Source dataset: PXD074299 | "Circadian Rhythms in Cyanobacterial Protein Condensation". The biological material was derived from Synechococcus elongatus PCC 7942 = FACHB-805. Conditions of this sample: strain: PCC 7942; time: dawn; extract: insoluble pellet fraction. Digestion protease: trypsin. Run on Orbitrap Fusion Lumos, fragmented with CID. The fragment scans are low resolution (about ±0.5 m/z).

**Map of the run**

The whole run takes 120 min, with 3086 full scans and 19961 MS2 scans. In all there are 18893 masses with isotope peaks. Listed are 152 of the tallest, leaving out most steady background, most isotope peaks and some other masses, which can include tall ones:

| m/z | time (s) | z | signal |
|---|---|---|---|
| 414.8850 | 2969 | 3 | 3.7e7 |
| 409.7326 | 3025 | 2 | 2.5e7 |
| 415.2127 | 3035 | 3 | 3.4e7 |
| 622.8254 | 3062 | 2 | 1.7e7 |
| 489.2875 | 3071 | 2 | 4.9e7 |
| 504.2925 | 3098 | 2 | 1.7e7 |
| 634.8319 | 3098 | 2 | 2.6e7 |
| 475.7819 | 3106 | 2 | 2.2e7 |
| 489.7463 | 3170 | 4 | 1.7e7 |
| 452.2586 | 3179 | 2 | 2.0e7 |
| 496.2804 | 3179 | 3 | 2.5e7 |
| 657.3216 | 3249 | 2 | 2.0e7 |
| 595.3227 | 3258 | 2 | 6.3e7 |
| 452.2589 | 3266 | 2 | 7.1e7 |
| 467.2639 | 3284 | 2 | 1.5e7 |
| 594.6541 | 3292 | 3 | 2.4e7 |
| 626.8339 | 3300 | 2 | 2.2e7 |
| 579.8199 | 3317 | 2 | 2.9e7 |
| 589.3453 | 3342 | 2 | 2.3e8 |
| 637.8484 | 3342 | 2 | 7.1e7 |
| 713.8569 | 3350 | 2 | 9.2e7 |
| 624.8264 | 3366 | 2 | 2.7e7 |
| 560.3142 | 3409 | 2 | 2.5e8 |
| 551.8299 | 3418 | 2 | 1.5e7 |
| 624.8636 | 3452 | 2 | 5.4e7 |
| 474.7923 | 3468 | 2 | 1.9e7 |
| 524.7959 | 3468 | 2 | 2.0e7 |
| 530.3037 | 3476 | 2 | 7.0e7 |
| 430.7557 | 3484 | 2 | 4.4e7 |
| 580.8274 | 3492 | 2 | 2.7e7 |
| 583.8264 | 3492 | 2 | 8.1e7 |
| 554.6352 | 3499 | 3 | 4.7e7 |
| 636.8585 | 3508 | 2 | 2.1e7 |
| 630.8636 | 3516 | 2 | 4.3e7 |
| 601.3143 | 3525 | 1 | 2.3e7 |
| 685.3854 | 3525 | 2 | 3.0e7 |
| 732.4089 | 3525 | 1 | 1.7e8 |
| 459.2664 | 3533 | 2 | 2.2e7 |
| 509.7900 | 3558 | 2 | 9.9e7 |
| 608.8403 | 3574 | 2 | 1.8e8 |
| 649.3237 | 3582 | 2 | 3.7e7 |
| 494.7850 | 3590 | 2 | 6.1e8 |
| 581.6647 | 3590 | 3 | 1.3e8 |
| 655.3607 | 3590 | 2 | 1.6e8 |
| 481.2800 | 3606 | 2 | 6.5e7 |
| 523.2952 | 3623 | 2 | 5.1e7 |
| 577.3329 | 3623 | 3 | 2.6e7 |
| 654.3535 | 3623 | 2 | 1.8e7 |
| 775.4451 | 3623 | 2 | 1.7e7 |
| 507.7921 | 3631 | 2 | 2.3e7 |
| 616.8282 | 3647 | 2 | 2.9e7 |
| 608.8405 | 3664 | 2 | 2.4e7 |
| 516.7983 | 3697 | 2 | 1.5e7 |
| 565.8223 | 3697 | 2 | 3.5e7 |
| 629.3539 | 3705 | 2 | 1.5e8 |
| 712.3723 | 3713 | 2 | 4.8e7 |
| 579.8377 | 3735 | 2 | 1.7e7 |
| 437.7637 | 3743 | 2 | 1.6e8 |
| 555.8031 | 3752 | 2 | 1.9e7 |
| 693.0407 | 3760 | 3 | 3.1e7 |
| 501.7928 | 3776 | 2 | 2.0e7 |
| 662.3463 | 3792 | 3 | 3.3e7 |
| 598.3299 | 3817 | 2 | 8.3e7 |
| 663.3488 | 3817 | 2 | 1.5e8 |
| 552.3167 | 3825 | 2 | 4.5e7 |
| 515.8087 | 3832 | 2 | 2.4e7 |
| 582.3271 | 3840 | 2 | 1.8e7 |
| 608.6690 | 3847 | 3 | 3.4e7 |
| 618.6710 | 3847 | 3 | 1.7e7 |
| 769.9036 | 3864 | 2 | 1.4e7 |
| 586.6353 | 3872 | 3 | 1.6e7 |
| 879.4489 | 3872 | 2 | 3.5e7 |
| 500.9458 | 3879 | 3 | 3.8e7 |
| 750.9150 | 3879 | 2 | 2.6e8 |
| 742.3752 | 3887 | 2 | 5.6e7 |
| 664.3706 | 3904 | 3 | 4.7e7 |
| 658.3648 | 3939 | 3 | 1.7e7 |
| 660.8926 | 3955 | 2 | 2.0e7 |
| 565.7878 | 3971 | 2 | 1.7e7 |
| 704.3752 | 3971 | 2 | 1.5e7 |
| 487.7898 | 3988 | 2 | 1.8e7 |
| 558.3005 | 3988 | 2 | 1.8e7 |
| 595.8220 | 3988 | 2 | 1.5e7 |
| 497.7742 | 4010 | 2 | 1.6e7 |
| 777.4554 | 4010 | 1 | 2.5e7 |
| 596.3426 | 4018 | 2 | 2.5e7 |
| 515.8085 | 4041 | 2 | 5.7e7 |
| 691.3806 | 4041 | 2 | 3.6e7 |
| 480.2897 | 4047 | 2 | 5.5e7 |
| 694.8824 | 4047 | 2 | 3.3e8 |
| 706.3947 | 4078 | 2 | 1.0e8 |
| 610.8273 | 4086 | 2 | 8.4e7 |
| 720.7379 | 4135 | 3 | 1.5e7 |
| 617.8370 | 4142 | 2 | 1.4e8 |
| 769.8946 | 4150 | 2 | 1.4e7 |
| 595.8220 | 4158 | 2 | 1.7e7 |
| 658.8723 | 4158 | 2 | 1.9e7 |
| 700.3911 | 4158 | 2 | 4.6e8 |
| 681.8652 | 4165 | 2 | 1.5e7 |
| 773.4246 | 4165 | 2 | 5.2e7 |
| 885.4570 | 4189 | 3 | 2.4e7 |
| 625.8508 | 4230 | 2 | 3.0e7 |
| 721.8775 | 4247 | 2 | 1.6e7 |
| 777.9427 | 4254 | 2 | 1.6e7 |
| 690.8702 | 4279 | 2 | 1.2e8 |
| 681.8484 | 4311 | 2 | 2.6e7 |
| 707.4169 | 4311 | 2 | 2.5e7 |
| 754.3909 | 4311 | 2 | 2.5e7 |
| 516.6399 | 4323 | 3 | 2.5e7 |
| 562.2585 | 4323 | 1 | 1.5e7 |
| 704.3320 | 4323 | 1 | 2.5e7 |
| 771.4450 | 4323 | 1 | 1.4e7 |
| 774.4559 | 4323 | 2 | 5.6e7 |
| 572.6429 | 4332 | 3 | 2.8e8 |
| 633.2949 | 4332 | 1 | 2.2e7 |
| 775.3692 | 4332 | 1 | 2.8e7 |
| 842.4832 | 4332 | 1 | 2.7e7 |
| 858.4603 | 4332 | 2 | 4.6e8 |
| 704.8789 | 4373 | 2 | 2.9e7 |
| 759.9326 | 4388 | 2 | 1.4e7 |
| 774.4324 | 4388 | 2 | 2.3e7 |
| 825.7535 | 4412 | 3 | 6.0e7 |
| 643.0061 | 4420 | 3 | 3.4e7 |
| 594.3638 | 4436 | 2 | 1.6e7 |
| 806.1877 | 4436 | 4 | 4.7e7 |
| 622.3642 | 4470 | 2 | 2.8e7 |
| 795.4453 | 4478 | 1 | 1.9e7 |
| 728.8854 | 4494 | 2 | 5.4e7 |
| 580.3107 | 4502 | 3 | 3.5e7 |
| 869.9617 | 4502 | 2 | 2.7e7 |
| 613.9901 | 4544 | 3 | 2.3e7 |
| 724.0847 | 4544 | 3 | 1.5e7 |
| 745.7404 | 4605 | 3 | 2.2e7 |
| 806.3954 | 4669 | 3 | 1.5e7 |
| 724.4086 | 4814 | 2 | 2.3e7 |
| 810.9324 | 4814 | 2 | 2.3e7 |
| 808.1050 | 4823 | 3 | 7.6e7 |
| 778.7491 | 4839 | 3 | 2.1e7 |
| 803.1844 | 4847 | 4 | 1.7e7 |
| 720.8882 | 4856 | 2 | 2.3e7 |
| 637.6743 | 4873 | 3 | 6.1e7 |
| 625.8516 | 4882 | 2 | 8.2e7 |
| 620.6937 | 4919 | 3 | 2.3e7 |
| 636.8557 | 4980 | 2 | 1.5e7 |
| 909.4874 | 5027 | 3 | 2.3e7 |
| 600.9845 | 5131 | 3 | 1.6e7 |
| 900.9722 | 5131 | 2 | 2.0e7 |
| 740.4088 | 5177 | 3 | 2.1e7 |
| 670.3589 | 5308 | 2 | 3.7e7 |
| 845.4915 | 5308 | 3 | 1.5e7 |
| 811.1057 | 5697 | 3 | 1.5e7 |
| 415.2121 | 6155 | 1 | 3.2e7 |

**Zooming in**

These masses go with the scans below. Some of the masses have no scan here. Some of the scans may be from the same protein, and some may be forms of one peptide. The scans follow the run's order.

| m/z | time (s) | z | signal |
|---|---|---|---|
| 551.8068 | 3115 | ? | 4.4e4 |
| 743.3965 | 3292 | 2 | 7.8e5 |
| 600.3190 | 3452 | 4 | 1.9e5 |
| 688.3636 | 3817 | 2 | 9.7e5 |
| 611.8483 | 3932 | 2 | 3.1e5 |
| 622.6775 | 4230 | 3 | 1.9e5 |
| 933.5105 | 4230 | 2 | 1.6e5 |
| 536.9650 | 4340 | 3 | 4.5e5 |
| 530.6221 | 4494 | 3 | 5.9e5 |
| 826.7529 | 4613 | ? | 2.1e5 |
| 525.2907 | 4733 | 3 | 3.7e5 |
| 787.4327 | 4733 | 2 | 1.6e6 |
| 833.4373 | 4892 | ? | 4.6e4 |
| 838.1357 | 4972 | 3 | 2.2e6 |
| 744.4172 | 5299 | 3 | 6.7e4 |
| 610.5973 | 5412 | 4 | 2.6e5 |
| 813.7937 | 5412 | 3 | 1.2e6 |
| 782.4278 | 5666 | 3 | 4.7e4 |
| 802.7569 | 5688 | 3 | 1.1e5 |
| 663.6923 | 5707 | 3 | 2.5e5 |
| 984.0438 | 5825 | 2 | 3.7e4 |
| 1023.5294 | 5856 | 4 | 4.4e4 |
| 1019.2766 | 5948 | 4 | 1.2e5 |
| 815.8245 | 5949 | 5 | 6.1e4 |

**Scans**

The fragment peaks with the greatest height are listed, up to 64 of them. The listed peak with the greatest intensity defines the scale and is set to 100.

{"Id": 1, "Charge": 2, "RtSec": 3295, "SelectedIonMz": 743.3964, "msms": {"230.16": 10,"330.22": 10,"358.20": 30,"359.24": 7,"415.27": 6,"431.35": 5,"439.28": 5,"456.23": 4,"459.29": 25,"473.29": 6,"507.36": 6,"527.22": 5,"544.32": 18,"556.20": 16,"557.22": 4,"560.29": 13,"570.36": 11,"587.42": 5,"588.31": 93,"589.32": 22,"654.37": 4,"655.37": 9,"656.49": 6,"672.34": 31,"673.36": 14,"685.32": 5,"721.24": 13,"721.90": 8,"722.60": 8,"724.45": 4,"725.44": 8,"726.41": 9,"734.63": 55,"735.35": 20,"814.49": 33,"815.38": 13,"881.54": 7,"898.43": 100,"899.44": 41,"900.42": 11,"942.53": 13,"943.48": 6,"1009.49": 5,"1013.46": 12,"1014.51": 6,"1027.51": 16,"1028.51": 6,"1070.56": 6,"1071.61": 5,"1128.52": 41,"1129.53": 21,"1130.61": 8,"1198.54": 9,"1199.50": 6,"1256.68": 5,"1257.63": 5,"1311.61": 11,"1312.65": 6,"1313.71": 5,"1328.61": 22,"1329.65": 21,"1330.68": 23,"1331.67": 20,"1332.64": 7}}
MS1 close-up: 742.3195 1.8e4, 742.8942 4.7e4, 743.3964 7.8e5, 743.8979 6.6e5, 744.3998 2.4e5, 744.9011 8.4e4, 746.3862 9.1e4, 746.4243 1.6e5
Plausible peptides: {"(tmt)-QTEPEQAGQLR": "confident, 99%"}
Protein: VOC domain-containing protein (Synpcc7942_0709, Q31QC8)
Peak annotations:
mz,ion
473.29,y4
544.32,y5
672.34,y6
898.43,y8
1027.51,y9
1128.52,y10
358.20,b1
459.29,b2
588.31,b3
685.32,b4
814.49,b5
942.53,b6
1013.46,b7
1070.56,b8
1198.54,b9
1311.61,b10
456.23,y4-NH3
527.22,y5-NH3
654.37,y6-H2O
655.37,y6-NH3
881.54,y8-NH3
1009.49,y9-H2O
570.36,b3-H2O
330.22,a1
431.35,a2
560.29,a3
734.63,p-H2O²⁺
735.35,p-NH3²⁺
359.24,b1 M+1
589.32,b3 M+1
673.36,y6 M+1
815.38,b5 M+1
899.44,y8 M+1
943.48,b6 M+1
1014.51,b7 M+1
1028.51,y9 M+1
1129.53,y10 M+1
1199.50,b9 M+1
1312.65,b10 M+1

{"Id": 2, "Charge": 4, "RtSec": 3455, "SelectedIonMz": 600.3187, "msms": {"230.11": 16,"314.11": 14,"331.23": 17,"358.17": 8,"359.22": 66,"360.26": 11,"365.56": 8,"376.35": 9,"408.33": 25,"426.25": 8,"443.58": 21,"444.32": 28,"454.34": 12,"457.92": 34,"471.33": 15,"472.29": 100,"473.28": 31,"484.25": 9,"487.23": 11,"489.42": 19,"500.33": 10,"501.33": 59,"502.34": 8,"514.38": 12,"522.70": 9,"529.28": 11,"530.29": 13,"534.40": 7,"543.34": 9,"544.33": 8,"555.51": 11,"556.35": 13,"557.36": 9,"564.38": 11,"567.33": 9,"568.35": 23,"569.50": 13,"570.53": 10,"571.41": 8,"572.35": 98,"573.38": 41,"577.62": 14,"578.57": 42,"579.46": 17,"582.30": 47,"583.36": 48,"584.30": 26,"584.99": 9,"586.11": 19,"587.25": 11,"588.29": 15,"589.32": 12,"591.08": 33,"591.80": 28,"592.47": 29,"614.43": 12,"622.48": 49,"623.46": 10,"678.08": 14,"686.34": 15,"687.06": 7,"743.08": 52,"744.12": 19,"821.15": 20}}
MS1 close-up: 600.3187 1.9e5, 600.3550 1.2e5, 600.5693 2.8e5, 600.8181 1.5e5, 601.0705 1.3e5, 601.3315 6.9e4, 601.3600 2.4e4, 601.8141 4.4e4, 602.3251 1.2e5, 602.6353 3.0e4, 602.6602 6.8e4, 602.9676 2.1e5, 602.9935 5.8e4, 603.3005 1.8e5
Plausible peptides: {"(tmt)-NHGGYGVIQPRPEGN(deam)SEK(tmt)": "likely, 80%", "(tmt)-NHGGYGVIQ(deam)PRPEGNSEK(tmt)": "unlikely, 10%", "another sequence or form": "unlikely, 10%"}
Same sequence; the site is what is uncertain.
Protein: Ribosome hibernation promoting factor (hpf, Q31KN7)
Peak annotations for the leading candidate:
mz,ion
376.35,y1
592.47,y3
622.48,y9²⁺
686.34,y10²⁺
743.08,y11²⁺
821.15,y13²⁺
408.33,b6²⁺
514.38,b8²⁺
578.57,b9²⁺
457.92,b7²⁺ or y10³⁺

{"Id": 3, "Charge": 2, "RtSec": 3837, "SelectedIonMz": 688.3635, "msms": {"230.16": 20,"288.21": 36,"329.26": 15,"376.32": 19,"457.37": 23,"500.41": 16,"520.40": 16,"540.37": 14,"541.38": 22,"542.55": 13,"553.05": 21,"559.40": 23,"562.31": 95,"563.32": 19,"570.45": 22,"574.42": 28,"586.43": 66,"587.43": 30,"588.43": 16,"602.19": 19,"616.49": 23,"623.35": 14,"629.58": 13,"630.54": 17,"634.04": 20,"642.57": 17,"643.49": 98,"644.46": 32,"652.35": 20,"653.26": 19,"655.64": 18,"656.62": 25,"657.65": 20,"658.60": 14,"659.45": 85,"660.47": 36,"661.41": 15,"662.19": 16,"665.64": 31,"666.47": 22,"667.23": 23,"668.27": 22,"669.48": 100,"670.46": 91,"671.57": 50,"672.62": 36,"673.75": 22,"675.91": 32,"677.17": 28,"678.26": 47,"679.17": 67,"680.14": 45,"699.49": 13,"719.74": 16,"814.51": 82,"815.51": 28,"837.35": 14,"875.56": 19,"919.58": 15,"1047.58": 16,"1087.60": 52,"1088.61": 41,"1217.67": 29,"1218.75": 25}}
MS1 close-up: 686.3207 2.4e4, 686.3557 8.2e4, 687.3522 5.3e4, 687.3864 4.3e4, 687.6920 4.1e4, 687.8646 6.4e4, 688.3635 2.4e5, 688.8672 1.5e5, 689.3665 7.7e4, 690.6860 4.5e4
Plausible peptides: {"(tmt)-VQIEDNC(cam)LR": "confident, 99%"}
Protein: SHSP domain-containing protein (Synpcc7942_0253, Q31RN4)
Peak annotations:
mz,ion
288.21,y2
562.31,y4
919.58,y7
1047.58,y8
329.26,b1
457.37,b2
570.45,b3
699.49,b4
814.51,b5
679.17,p-H2O²⁺
563.32,y4 M+1
815.51,b5 M+1

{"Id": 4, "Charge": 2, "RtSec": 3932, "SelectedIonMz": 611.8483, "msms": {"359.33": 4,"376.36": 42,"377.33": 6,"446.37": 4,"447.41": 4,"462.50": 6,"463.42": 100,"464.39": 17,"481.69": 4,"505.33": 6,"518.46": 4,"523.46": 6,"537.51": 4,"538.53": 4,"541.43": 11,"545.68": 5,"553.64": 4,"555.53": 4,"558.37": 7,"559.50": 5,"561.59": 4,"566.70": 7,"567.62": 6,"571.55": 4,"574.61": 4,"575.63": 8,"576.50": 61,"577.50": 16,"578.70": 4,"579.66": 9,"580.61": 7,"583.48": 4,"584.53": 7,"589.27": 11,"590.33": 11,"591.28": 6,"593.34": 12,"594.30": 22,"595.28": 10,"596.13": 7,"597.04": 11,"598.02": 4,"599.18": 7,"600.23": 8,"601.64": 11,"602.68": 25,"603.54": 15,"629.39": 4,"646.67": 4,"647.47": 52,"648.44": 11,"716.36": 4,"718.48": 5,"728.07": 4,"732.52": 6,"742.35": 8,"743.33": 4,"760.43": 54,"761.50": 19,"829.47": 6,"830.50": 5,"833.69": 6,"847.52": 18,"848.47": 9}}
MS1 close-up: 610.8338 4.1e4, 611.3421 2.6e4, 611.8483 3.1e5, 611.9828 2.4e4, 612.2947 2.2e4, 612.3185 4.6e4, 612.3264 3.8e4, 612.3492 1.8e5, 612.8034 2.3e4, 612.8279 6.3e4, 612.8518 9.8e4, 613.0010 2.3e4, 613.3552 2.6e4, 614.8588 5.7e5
Plausible peptides: {"FLEDAAISK(tmt)": "confident, 99%"}
Protein: Nif11 domain-containing protein (Synpcc7942_2366, Q31KM3)
Peak annotations:
mz,ion
376.36,y1
463.42,y2
576.50,y3
647.47,y4
718.48,y5
505.33,b4
760.43,b7
847.52,b8
359.33,y1-NH3
446.37,y2-NH3
558.37,b5-H2O
629.39,b6-H2O
829.47,b8-H2O
377.33,y1 M+1
464.39,y2 M+1
577.50,y3 M+1
648.44,y4 M+1
761.50,b7 M+1
848.47,b8 M+1

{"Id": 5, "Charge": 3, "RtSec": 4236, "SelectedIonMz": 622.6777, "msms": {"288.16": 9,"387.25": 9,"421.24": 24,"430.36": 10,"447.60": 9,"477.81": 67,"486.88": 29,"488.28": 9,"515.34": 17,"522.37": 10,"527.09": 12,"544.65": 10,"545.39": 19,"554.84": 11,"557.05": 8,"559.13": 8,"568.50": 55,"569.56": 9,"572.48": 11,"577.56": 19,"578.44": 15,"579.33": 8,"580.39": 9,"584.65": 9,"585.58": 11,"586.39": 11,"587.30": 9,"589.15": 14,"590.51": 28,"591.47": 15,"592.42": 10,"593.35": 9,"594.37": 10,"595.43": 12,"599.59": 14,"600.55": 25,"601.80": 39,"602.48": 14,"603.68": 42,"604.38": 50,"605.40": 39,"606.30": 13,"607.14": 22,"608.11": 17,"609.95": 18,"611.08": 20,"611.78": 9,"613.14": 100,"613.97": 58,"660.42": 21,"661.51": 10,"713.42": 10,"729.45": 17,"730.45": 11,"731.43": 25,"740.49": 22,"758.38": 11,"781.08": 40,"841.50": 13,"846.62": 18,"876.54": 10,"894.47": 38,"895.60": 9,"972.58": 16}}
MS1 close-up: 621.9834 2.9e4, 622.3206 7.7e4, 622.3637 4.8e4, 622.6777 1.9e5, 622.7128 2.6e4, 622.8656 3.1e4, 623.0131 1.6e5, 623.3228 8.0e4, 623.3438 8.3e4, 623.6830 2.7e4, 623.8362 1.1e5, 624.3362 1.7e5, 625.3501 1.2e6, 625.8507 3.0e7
Plausible peptides: {"(tmt)-QTAEVTIYAN(deam)GTVIR": "confident, 99%"}
Protein: Ribosome hibernation promoting factor (hpf, Q31KN7)
Peak annotations:
mz,ion
288.16,y2
387.25,y3
488.28,y4
545.39,y5
660.42,y6
731.43,y7
894.47,y8
554.84,y10²⁺
758.38,b5
972.58,b7
486.88,b7²⁺
568.50,b8²⁺
603.68,b9²⁺
846.62,b14²⁺
841.50,b6-H2O
477.81,b7-H2O²⁺
781.08,b13-H2O²⁺
740.49,b12²⁺ or b5-H2O
895.60,y8 M+1

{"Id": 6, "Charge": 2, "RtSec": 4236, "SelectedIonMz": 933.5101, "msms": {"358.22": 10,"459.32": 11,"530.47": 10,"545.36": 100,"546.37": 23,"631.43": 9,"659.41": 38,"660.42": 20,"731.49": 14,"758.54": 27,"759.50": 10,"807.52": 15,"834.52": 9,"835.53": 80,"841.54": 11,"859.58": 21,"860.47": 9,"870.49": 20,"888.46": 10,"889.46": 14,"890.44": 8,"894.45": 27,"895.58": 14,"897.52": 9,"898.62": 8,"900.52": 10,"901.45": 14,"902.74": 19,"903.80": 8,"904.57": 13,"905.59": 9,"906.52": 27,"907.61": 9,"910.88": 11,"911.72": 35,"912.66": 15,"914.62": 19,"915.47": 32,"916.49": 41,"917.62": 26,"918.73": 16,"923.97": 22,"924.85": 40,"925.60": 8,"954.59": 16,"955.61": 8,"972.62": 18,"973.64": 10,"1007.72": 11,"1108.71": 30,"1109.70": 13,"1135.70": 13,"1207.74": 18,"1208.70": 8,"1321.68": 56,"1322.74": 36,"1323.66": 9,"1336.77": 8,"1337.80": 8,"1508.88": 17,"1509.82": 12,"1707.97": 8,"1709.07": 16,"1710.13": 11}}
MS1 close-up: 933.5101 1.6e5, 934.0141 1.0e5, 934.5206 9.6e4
Same neutral mass as scan 5, at another charge and at about the same time. Recurring here: scan 5's b5, b7, y5, y6, y7 and y8.
Plausible peptides: {"(tmt)-QTAEVTIYAN(deam)GTVIR": "confident, 99%"}
Protein: Ribosome hibernation promoting factor (hpf, Q31KN7)
Peak annotations:
mz,ion
545.36,y5
660.42,y6
731.49,y7
894.45,y8
1007.72,y9
1108.71,y10
1207.74,y11
1336.77,y12
1508.88,y14
358.22,b1
459.32,b2
530.47,b3
659.41,b4
758.54,b5
859.58,b6
972.62,b7
1135.70,b8
1321.68,b10
841.54,b6-H2O
954.59,b7-H2O
631.43,a4
924.85,p-H2O²⁺
546.37,y5 M+1
759.50,b5 M+1
860.47,b6 M+1
895.58,y8 M+1
973.64,b7 M+1
1109.70,y10 M+1
1208.70,y11 M+1
1322.74,b10 M+1
1337.80,y12 M+1
1509.82,y14 M+1

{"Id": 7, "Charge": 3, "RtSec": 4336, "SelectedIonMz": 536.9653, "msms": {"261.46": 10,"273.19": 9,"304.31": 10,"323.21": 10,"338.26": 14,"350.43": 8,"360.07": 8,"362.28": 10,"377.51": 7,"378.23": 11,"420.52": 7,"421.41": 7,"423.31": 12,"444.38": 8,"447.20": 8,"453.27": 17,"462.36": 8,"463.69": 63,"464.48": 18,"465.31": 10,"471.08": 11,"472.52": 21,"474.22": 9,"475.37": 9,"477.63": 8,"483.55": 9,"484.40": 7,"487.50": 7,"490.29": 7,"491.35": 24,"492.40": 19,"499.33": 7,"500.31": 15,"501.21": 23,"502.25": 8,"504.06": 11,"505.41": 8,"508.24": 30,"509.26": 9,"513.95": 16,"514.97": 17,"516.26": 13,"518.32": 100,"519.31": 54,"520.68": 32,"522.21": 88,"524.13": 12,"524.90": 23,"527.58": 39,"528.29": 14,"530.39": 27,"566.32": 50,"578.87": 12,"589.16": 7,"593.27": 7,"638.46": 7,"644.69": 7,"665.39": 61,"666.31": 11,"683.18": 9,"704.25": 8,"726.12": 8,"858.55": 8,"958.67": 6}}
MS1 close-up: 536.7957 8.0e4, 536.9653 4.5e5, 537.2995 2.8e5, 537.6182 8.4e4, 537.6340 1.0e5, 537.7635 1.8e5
Plausible peptides: {"(tmt)-LASEGASVVIDYR": "probable, 90%"}
Protein: 3-oxoacyl-(Acyl-carrier protein) reductase (dhg2, Q8KPV3)
Peak annotations:
mz,ion
338.26,y2
453.27,y3
566.32,y4
665.39,y5
490.29,y9²⁺
423.31,b7²⁺
522.21,b9²⁺
578.87,b10²⁺
463.69,b8-H2O²⁺
666.31,y5 M+1

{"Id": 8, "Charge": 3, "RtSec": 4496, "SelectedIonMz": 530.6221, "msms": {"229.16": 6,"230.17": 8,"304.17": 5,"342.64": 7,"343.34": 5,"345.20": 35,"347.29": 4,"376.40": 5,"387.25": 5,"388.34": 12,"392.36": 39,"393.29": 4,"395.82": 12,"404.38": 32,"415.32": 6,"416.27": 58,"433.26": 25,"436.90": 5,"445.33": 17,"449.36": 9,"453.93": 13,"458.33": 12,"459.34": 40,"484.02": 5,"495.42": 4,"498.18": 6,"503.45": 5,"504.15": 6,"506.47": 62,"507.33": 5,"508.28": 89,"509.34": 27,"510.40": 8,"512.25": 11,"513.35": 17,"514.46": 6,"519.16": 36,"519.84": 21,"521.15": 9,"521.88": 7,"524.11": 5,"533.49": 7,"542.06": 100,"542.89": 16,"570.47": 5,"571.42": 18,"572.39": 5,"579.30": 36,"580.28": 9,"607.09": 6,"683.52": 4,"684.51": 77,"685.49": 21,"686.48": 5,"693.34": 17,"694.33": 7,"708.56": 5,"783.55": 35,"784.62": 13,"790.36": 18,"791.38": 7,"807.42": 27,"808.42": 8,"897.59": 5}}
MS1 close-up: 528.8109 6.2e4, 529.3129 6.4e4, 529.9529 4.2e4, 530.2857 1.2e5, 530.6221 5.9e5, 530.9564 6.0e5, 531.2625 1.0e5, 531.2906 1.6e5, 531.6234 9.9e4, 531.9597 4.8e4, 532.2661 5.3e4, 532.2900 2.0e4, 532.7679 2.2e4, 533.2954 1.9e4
Plausible peptides: {"(tmt)-LDILVNNAGM(ox)ER": "confident, 99%"}
Protein: 3-oxoacyl-(Acyl-carrier protein) reductase (dhg2, Q8KPV3)
Peak annotations:
mz,ion
304.17,y2
508.28,y4
579.30,y5
693.34,y6
347.29,y6²⁺
807.42,y7
404.38,y7²⁺
453.93,y8²⁺
343.34,b1
458.33,b2
571.42,b3
684.51,b4
783.55,b5
392.36,b5²⁺
897.59,b6
449.36,b6²⁺
506.47,b7²⁺
542.06,b8²⁺
570.47,b9²⁺
708.56,b11²⁺
433.26,y3-H2O
790.36,y7-NH3
509.34,y4 M+1
572.39,b3 M+1
580.28,y5 M+1
685.49,b4 M+1
694.33,y6 M+1
784.62,b5 M+1
791.38,y7-NH3 M+1
808.42,y7 M+1

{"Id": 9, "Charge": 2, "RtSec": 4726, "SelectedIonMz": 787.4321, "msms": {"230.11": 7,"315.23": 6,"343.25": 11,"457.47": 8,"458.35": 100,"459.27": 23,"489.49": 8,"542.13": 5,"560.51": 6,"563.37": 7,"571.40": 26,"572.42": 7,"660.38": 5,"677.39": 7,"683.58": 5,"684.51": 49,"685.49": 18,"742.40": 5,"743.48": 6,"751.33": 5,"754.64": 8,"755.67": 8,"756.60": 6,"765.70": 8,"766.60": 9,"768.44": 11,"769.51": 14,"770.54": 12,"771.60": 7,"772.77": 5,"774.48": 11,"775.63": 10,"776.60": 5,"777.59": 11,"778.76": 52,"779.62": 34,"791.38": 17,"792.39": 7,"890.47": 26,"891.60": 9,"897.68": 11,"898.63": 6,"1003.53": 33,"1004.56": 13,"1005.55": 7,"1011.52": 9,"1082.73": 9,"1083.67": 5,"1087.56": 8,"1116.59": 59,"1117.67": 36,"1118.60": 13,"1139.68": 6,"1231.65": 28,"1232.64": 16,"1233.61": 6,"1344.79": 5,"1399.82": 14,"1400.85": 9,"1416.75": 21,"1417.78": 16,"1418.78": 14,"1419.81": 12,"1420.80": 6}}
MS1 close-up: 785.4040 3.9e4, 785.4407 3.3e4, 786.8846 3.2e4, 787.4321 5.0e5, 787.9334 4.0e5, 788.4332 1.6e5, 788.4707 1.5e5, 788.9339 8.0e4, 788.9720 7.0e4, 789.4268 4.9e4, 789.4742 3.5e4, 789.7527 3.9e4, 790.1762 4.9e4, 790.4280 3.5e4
Compared with scan 8, the neutral mass is about 15.99 Da lighter. Recurring here: that scan's b1, b2, b3, b4 and b6. Moved by the same mass: scan 8's y5 to 563.37, y6 to 677.39, y7 to 791.38.
Plausible peptides: {"(tmt)-LDILVNNAGMER": "confident, 99%"}
Protein: 3-oxoacyl-(Acyl-carrier protein) reductase (dhg2, Q8KPV3)
Peak annotations:
mz,ion
563.37,y5
677.39,y6
791.38,y7
890.47,y8
1003.53,y9
1116.59,y10
1231.65,y11
343.25,b1
458.35,b2
571.40,b3
684.51,b4
897.68,b6
1011.52,b7
1082.73,b8
1139.68,b9
1399.82,b11
660.38,y6-NH3
315.23,a1
778.76,p-H2O²⁺
459.27,b2 M+1
572.42,b3 M+1
685.49,b4 M+1
792.39,y7 M+1
891.60,y8 M+1
898.63,b6 M+1
1004.56,y9 M+1
1083.67,b8 M+1
1117.67,y10 M+1
1232.64,y11 M+1
1400.85,b11 M+1

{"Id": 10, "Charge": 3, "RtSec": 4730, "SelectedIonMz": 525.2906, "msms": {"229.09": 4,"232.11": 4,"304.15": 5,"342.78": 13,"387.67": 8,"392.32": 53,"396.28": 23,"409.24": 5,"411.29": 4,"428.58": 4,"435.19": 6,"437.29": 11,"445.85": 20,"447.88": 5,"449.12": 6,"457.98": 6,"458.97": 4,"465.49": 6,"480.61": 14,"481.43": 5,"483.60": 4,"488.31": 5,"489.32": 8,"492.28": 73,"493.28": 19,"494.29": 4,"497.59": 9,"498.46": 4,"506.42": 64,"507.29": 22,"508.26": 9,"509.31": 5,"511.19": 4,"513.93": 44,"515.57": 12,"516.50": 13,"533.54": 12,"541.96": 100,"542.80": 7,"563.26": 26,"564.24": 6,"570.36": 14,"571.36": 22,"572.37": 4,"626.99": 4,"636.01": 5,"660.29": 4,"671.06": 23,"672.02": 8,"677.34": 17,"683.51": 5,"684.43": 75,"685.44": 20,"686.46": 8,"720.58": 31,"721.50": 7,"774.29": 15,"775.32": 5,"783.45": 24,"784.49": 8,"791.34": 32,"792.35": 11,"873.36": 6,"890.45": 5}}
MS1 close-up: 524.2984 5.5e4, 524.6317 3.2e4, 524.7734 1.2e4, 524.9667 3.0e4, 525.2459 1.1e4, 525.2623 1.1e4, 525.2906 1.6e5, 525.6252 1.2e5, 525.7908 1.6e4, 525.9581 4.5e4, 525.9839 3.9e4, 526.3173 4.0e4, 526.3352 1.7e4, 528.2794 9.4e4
The same neutral mass as scan 9, at another charge and at about the same time. Recurring here: that scan's b3, b4, y5, y6, y7 and y8.
Plausible peptides: {"(tmt)-LDILVNNAGMER": "confident, 99%"}
Protein: 3-oxoacyl-(Acyl-carrier protein) reductase (dhg2, Q8KPV3)
Peak annotations:
mz,ion
304.15,y2
435.19,y3
492.28,y4
563.26,y5
677.34,y6
791.34,y7
396.28,y7²⁺
890.45,y8
445.85,y8²⁺
571.36,b3
684.43,b4
342.78,b4²⁺
783.45,b5
392.32,b5²⁺
506.42,b7²⁺
541.96,b8²⁺
570.36,b9²⁺
636.01,b10²⁺
660.29,y6-NH3
774.29,y7-NH3
873.36,y8-NH3
493.28,y4 M+1
564.24,y5 M+1
572.37,b3 M+1
685.44,b4 M+1
775.32,y7-NH3 M+1
784.49,b5 M+1
792.35,y7 M+1

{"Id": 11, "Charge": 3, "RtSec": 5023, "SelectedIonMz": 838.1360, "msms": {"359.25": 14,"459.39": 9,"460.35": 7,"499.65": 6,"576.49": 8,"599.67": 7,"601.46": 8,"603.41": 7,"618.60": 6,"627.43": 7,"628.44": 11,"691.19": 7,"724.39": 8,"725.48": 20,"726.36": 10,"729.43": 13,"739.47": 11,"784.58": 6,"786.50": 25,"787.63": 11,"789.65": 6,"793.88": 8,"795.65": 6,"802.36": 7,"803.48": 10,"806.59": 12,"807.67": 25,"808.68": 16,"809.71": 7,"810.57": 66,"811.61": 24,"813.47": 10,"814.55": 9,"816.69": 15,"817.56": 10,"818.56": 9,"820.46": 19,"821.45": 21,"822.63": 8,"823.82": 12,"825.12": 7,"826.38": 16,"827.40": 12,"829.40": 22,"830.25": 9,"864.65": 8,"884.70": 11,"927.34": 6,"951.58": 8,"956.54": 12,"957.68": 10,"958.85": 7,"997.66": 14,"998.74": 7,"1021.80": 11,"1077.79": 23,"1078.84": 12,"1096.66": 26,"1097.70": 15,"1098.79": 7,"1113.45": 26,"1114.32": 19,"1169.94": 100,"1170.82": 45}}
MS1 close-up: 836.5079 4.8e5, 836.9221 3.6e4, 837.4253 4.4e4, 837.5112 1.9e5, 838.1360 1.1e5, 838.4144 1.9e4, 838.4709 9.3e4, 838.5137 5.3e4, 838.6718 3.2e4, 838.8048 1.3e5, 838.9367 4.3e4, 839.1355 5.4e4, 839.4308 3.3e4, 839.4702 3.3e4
Plausible peptides: {"(tmt)-LDNQIALVTGSSQGIGQEIAIR": "probable, 90%"}
Protein: 3-oxoacyl-(Acyl-carrier protein) reductase (dhg2, Q8KPV3)
Peak annotations:
mz,ion
359.25,y3
601.46,y5
729.43,y6
786.50,y7
956.54,y9
813.47,b5
997.66,b7
1096.66,b8
807.67,b14²⁺
1077.79,b19²⁺
1113.45,b20²⁺
1169.94,b21²⁺
787.63,y7 M+1
998.74,b7 M+1
1097.70,b8 M+1

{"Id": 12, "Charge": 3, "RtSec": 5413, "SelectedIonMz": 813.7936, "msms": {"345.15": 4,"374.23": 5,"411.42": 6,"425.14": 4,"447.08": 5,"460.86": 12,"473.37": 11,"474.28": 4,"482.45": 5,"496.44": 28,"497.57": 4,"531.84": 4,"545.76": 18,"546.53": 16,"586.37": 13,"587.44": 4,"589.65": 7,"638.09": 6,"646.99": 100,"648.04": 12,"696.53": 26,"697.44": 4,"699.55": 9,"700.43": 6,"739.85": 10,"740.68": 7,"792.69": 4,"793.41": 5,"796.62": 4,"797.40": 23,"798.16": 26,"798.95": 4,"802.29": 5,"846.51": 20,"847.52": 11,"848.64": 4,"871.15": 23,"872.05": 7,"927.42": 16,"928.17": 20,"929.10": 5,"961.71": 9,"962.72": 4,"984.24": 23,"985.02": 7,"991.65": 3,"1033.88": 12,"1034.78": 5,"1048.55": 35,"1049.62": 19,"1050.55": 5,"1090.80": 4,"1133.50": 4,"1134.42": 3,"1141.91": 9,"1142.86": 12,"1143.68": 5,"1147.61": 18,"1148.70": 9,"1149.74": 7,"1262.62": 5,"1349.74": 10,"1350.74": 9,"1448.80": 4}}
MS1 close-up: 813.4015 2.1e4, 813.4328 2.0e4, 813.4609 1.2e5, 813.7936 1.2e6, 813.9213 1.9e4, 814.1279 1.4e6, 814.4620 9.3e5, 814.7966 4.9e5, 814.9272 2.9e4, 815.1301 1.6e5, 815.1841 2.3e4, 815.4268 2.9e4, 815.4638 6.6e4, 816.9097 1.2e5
Plausible peptides: {"(tmt)-DK(tmt)FAAVSDVSDFLLVAQR": "confident, 99%"}
Protein: Nif11 domain-containing protein (Synpcc7942_2366, Q31KM3)
Peak annotations:
mz,ion
374.23,y3
473.37,y4
586.37,y5
699.55,y6
846.51,y7
961.71,y8
1048.55,y9
1147.61,y10
1262.62,y11
1349.74,y12
1448.80,y13
345.15,b1
460.86,b4²⁺
991.65,b5
496.44,b5²⁺
1090.80,b6
545.76,b6²⁺
646.99,b8²⁺
696.53,b9²⁺
739.85,b10²⁺
797.40,b11²⁺
871.15,b12²⁺
927.42,b13²⁺
984.24,b14²⁺
1033.88,b15²⁺
474.28,y4 M+1
587.44,y5 M+1
847.52,y7 M+1
962.72,y8 M+1
1049.62,y9 M+1
1148.70,y10 M+1
1350.74,y12 M+1

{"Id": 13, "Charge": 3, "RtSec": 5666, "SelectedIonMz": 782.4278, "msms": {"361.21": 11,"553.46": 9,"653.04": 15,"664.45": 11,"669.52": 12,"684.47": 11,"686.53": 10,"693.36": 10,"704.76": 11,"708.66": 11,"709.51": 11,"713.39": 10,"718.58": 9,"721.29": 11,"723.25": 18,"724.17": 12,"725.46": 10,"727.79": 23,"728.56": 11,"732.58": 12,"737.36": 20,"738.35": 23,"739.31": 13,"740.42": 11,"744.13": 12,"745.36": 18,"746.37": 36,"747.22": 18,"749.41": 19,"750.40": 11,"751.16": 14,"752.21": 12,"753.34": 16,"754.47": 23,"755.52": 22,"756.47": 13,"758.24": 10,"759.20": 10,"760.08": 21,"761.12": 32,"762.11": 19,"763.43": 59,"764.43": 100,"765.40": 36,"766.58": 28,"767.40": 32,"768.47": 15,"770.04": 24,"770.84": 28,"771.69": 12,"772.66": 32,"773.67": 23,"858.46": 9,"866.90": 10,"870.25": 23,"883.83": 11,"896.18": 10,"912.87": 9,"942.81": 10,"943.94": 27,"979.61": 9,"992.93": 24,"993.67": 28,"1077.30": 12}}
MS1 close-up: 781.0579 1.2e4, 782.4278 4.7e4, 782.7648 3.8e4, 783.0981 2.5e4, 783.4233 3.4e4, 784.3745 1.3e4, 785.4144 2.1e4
Plausible peptides: {"(tmt)-VTITQYGLAESAQFFVSVR": "possible, 60%", "another sequence or form": "possible, 40%"}
Protein: Carboxysome shell protein CcmK3 (ccmK3, Q31RK3), if the peptide is right
Peak annotations:
mz,ion
361.21,y3
754.47,y6
772.66,b5
732.58,b12²⁺
870.25,b14²⁺
943.94,b15²⁺

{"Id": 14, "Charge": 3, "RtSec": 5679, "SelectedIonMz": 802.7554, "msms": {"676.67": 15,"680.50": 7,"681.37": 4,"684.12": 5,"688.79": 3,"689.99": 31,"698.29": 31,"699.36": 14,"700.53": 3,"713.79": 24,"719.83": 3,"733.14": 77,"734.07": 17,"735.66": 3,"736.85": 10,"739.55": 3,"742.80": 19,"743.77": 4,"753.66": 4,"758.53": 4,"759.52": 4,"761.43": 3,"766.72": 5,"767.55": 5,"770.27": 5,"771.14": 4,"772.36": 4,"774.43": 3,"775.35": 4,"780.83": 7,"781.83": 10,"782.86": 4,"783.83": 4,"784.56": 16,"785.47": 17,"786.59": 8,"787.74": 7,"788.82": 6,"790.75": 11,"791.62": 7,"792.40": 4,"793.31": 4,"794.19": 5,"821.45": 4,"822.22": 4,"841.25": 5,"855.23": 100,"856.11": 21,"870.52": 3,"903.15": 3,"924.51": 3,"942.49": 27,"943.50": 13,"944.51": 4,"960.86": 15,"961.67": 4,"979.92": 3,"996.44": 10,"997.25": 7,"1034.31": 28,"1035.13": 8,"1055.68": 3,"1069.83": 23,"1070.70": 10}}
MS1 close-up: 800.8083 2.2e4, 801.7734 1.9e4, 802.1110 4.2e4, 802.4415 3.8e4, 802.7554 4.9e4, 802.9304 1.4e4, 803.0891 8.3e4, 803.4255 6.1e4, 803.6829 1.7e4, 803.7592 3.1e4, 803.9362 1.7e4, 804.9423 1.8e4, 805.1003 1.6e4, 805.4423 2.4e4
Plausible peptides: {"(tmt)-IINISSVHEELPFPNFASY": "confident, 99%"}
Protein: 3-oxoacyl-(Acyl-carrier protein) reductase (dhg2, Q8KPV3)
Peak annotations:
mz,ion
698.29,y6
942.49,y8
676.67,b10²⁺
733.14,b11²⁺
781.83,b12²⁺
855.23,b13²⁺
960.86,b15²⁺
1034.31,b16²⁺
1069.83,b17²⁺
699.36,y6 M+1
943.50,y8 M+1

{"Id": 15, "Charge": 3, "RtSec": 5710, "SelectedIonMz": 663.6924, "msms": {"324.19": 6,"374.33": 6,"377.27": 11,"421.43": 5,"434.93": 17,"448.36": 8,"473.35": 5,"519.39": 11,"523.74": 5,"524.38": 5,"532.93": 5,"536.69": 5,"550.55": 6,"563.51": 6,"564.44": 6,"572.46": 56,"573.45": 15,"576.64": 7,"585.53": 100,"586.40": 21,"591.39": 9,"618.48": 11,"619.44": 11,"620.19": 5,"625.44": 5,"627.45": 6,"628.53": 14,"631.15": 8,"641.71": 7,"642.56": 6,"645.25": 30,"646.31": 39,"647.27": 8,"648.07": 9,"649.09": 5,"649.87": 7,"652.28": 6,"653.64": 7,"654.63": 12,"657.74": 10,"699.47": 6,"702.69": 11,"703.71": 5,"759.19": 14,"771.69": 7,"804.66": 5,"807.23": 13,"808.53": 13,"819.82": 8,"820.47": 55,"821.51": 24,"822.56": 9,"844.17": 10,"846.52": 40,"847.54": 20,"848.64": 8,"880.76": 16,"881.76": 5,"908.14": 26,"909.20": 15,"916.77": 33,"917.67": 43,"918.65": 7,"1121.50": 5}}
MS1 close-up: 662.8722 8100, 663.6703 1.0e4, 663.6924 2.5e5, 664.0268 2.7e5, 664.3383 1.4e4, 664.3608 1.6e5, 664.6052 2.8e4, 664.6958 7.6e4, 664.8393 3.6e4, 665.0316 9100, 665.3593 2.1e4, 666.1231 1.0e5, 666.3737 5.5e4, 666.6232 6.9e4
Against scan 12, the neutral mass is about 450.30 Da lighter. Shared peaks include that scan's y3, y4, y5, y6 and y7. Shifted by that mass, divided by the ion's charge: scan 12's b11²⁺ to 572.46 (b9²⁺ here), b12²⁺ to 646.31 (b10²⁺ here), b13²⁺ to 702.69 (b11²⁺ here), b14²⁺ to 759.19 (b12²⁺ here), b15²⁺ to 808.53 (b13²⁺ here).
Plausible peptides: {"(tmt)-FAAVSDVSDFLLVAQR with a sodium ion in place of a proton (+21.982 Da); the site is not settled": "probable, 90%"}
Protein: Nif11 domain-containing protein (Synpcc7942_2366, Q31KM3)
Peak annotations:
mz,ion
374.33,y3
473.35,y4
586.40,y5
699.47,y6
846.52,y7
585.53,y10²⁺
807.23,y15²⁺
377.27,b1
448.36,b2
519.39,b3
618.48,b4
820.47,b6
572.46,b9²⁺
646.31,b10²⁺
702.69,b11²⁺
759.19,b12²⁺
808.53,b13²⁺
844.17,b14²⁺
908.14,b15²⁺
657.74,p-H2O³⁺
821.51,b6 M+1
847.54,y7 M+1

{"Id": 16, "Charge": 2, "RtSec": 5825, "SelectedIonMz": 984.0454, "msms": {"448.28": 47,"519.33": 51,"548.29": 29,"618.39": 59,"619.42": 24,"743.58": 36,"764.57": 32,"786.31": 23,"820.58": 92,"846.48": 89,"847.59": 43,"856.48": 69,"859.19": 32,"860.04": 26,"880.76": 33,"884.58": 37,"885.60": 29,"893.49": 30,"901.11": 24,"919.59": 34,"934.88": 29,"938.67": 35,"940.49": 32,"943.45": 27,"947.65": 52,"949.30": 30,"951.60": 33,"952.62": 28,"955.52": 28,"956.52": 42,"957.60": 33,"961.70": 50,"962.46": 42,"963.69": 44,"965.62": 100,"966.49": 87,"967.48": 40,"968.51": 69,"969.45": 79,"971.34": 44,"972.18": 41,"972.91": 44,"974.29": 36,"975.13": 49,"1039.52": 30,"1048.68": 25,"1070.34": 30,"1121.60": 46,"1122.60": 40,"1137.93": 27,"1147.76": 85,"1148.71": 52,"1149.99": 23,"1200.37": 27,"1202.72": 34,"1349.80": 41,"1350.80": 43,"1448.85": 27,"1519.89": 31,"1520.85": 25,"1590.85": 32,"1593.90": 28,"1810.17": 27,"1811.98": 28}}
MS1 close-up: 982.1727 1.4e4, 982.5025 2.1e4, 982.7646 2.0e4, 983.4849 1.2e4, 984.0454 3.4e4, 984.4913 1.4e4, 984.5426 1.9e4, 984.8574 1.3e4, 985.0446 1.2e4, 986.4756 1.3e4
Against scan 15, this peptide measures about 21.98 Da lighter. Recurring here: scan 15's b2, b3, b4, b6 and y7.
Plausible peptides: {"(tmt)-FAAVSDVSDFLLVAQR": "confident, 99%"}
Protein: Nif11 domain-containing protein (Synpcc7942_2366, Q31KM3)
Peak annotations:
mz,ion
846.48,y7
961.70,y8
1048.68,y9
1147.76,y10
1349.80,y12
1448.85,y13
1519.89,y14
1590.85,y15
448.28,b2
519.33,b3
618.39,b4
820.58,b6
919.59,b7
1121.60,b9
1593.90,b13
943.45,y8-H2O
975.13,p-H2O²⁺
619.42,b4 M+1
847.59,y7 M+1
1122.60,b9 M+1
1148.71,y10 M+1
1350.80,y12 M+1
1520.85,y14 M+1

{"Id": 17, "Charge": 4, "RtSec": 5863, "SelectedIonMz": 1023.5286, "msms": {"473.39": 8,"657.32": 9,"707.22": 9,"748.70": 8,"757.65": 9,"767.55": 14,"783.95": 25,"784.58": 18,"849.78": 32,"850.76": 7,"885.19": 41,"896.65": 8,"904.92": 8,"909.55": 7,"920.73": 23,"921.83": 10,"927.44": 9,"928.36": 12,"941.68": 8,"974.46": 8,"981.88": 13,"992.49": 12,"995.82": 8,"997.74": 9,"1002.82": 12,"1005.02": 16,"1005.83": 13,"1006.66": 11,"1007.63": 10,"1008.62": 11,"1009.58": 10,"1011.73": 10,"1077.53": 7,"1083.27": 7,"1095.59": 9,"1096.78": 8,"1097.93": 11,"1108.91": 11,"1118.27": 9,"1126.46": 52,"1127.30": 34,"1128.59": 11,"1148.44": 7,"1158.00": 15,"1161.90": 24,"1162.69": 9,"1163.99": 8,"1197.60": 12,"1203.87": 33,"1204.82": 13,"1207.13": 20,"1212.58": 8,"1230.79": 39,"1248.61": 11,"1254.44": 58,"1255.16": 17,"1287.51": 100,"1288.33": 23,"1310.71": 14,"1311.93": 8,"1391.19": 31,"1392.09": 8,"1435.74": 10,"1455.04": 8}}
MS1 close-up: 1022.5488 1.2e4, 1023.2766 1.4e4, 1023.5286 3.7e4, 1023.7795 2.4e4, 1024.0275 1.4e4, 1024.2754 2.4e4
Plausible peptides: {"(tmt)-AM(ox)PNTPATVGAGVTAIAAGQQVTADQLSQAQEFFAAVGR isolated at M+1": "likely, 75%", "(tmt)-AM(ox)PNTPATVGAGVTAIAAGQQ(deam)VTADQLSQAQEFFAAVGR": "unlikely, 5%", "(tmt)-AM(ox)PNTPATVGAGVTAIAAGQ(deam)QVTADQLSQAQEFFAAVGR": "unlikely, 5%", "another sequence or form": "unlikely, 15%"}
Protein: Pyrroline-5-carboxylate reductase (proC, Q31LI1)
Peak annotations for the leading candidate:
mz,ion
473.39,y5
767.55,y7
896.65,y8
1095.59,y10
1310.71,y12
1097.93,y20²⁺
1161.90,y22²⁺
928.36,b7
1128.59,b9
849.78,b16²⁺
885.19,b17²⁺
1212.58,b24²⁺
1391.19,b27²⁺
1203.87,b24-H2O²⁺
1126.46,y21²⁺ or b22²⁺
1096.78,y10 M+1

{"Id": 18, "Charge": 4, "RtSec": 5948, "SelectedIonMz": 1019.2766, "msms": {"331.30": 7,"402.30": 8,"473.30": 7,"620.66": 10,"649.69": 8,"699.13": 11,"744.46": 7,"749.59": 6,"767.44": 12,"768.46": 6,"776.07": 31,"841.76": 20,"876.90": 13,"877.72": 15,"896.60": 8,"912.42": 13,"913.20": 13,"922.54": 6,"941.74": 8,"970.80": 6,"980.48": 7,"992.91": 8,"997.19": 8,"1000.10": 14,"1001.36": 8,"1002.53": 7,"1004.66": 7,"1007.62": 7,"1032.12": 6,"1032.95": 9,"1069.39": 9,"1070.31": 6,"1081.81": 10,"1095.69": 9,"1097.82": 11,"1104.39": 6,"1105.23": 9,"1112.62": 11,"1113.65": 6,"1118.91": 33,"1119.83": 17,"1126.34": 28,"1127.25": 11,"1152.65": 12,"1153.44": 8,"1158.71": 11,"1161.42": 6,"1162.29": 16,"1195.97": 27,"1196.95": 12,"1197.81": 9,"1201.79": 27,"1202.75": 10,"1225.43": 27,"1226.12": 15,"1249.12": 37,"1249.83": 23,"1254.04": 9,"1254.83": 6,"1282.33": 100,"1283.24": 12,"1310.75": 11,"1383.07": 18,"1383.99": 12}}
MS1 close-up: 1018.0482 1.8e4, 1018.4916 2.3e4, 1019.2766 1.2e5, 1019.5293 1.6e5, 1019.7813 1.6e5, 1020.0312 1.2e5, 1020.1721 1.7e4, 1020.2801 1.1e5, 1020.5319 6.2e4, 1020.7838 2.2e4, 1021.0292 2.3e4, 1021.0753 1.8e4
Plausible peptides: {"(tmt)-AMPNTPATVGAGVTAIAAGQQVTADQLSQAQEFFAAVGR": "probable, 90%"}
Protein: Pyrroline-5-carboxylate reductase (proC, Q31LI1)
Peak annotations:
mz,ion
331.30,y3
402.30,y4
473.30,y5
767.44,y7
896.60,y8
1095.69,y10
1310.75,y12
1097.82,y20²⁺
1126.34,y21²⁺
1254.04,y24²⁺
744.46,b5
912.42,b7
1112.62,b9
699.13,b13²⁺
1069.39,b21²⁺
1118.91,b22²⁺
1383.07,b27²⁺
1007.62,y9-NH3
1195.97,b24-H2O²⁺
1152.65,b10-NH3 or y22-H2O²⁺
768.46,y7 M+1
1113.65,b9 M+1

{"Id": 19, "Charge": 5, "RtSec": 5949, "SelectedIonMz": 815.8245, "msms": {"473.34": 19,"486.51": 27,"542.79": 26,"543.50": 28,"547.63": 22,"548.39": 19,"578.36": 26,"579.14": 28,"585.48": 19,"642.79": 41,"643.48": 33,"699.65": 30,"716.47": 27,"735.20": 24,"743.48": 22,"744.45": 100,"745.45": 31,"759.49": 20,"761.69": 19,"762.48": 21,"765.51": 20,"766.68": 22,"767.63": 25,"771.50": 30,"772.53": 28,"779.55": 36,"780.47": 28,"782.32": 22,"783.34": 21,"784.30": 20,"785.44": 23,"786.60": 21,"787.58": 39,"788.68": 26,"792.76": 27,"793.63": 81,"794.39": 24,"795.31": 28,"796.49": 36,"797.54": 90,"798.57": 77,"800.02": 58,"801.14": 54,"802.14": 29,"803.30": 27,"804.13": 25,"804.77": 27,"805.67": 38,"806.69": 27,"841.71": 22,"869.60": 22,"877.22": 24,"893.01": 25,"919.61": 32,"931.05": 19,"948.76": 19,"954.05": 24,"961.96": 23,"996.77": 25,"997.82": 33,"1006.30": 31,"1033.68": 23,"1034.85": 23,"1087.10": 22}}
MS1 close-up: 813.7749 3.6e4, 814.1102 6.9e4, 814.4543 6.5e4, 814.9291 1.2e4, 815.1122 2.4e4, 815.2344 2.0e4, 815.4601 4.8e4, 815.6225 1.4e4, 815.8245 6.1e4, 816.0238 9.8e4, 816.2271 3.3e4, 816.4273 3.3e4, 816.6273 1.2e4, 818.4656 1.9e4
Plausible peptides: {"(tmt)-AMPNTPATVGAGVTAIAAGQQVTADQLSQAQEFFAAVGR isolated at M+1": "possible, 55%", "another sequence or form": "possible, 45%"}
Protein: Pyrroline-5-carboxylate reductase (proC, Q31LI1), if the peptide is right
Peak annotations:
mz,ion
473.34,y5
1033.68,y19²⁺
643.48,b4
744.45,b5
745.45,b5 M+1

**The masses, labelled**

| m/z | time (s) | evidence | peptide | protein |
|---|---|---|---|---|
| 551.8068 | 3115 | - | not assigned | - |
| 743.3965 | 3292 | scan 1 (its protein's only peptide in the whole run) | (tmt)-QTEPEQAGQLR | VOC domain-containing protein (Q31QC8) (rests on one peptide) |
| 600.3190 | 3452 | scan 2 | (tmt)-NHGGYGVIQPRPEGN(deam)SEK(tmt) (site uncertain) | hpf |
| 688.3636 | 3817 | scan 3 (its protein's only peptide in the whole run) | (tmt)-VQIEDNC(cam)LR | SHSP domain-containing protein (Q31RN4) (rests on one peptide) |
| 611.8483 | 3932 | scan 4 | FLEDAAISK(tmt) | Nif11 domain-containing protein (Q31KM3) |
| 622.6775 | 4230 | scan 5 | (tmt)-QTAEVTIYAN(deam)GTVIR | hpf |
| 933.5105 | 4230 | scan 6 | (tmt)-QTAEVTIYAN(deam)GTVIR | hpf |
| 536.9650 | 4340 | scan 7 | (tmt)-LASEGASVVIDYR | dhg2 |
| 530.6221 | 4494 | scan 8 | (tmt)-LDILVNNAGM(ox)ER | dhg2 |
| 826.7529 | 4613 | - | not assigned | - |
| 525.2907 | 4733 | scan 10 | (tmt)-LDILVNNAGMER | dhg2 |
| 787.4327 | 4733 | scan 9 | (tmt)-LDILVNNAGMER | dhg2 |
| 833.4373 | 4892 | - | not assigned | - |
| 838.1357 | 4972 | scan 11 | (tmt)-LDNQIALVTGSSQGIGQEIAIR | dhg2 |
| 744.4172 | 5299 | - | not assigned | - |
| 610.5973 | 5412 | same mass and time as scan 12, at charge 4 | (tmt)-DK(tmt)FAAVSDVSDFLLVAQR | Nif11 domain-containing protein (Q31KM3) |
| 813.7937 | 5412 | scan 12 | (tmt)-DK(tmt)FAAVSDVSDFLLVAQR | Nif11 domain-containing protein (Q31KM3) |
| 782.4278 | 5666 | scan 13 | (tmt)-VTITQYGLAESAQFFVSVR (uncertain) | ccmK3, if the peptide is right |
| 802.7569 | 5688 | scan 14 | (tmt)-IINISSVHEELPFPNFASY | dhg2 |
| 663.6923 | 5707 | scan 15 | (tmt)-FAAVSDVSDFLLVAQR and a sodium ion in place of a proton (+21.982 Da), position not fixed by the fragments | Nif11 domain-containing protein (Q31KM3) |
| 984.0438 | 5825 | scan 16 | (tmt)-FAAVSDVSDFLLVAQR | Nif11 domain-containing protein (Q31KM3) |
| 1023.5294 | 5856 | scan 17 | (tmt)-AM(ox)PNTPATVGAGVTAIAAGQQVTADQLSQAQEFFAAVGR isolated at M+1 (modification uncertain) | proC |
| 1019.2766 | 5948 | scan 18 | (tmt)-AMPNTPATVGAGVTAIAAGQQVTADQLSQAQEFFAAVGR | proC |
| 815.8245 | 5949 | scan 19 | (tmt)-AMPNTPATVGAGVTAIAAGQQVTADQLSQAQEFFAAVGR isolated at M+1 (uncertain) | proC, if the peptide is right |

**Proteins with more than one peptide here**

- Scans 2, 5 and 6: 2 peptides of Ribosome hibernation promoting factor (hpf, Q31KN7). These scans cover residues 54-68 and 180-197 of its 207 residues.
- Scans 4, 12, 15 and 16: 3 peptides of Nif11 domain-containing protein (Synpcc7942_2366, Q31KM3). These scans cover residues 9-17 and 21-38 of its 92 residues.
- Scans 7, 8, 9, 10, 11 and 14: 4 peptides of 3-oxoacyl-(Acyl-carrier protein) reductase (dhg2, Q8KPV3). These scans cover residues 4-38, 95-106 and 149-167 of its 266 residues.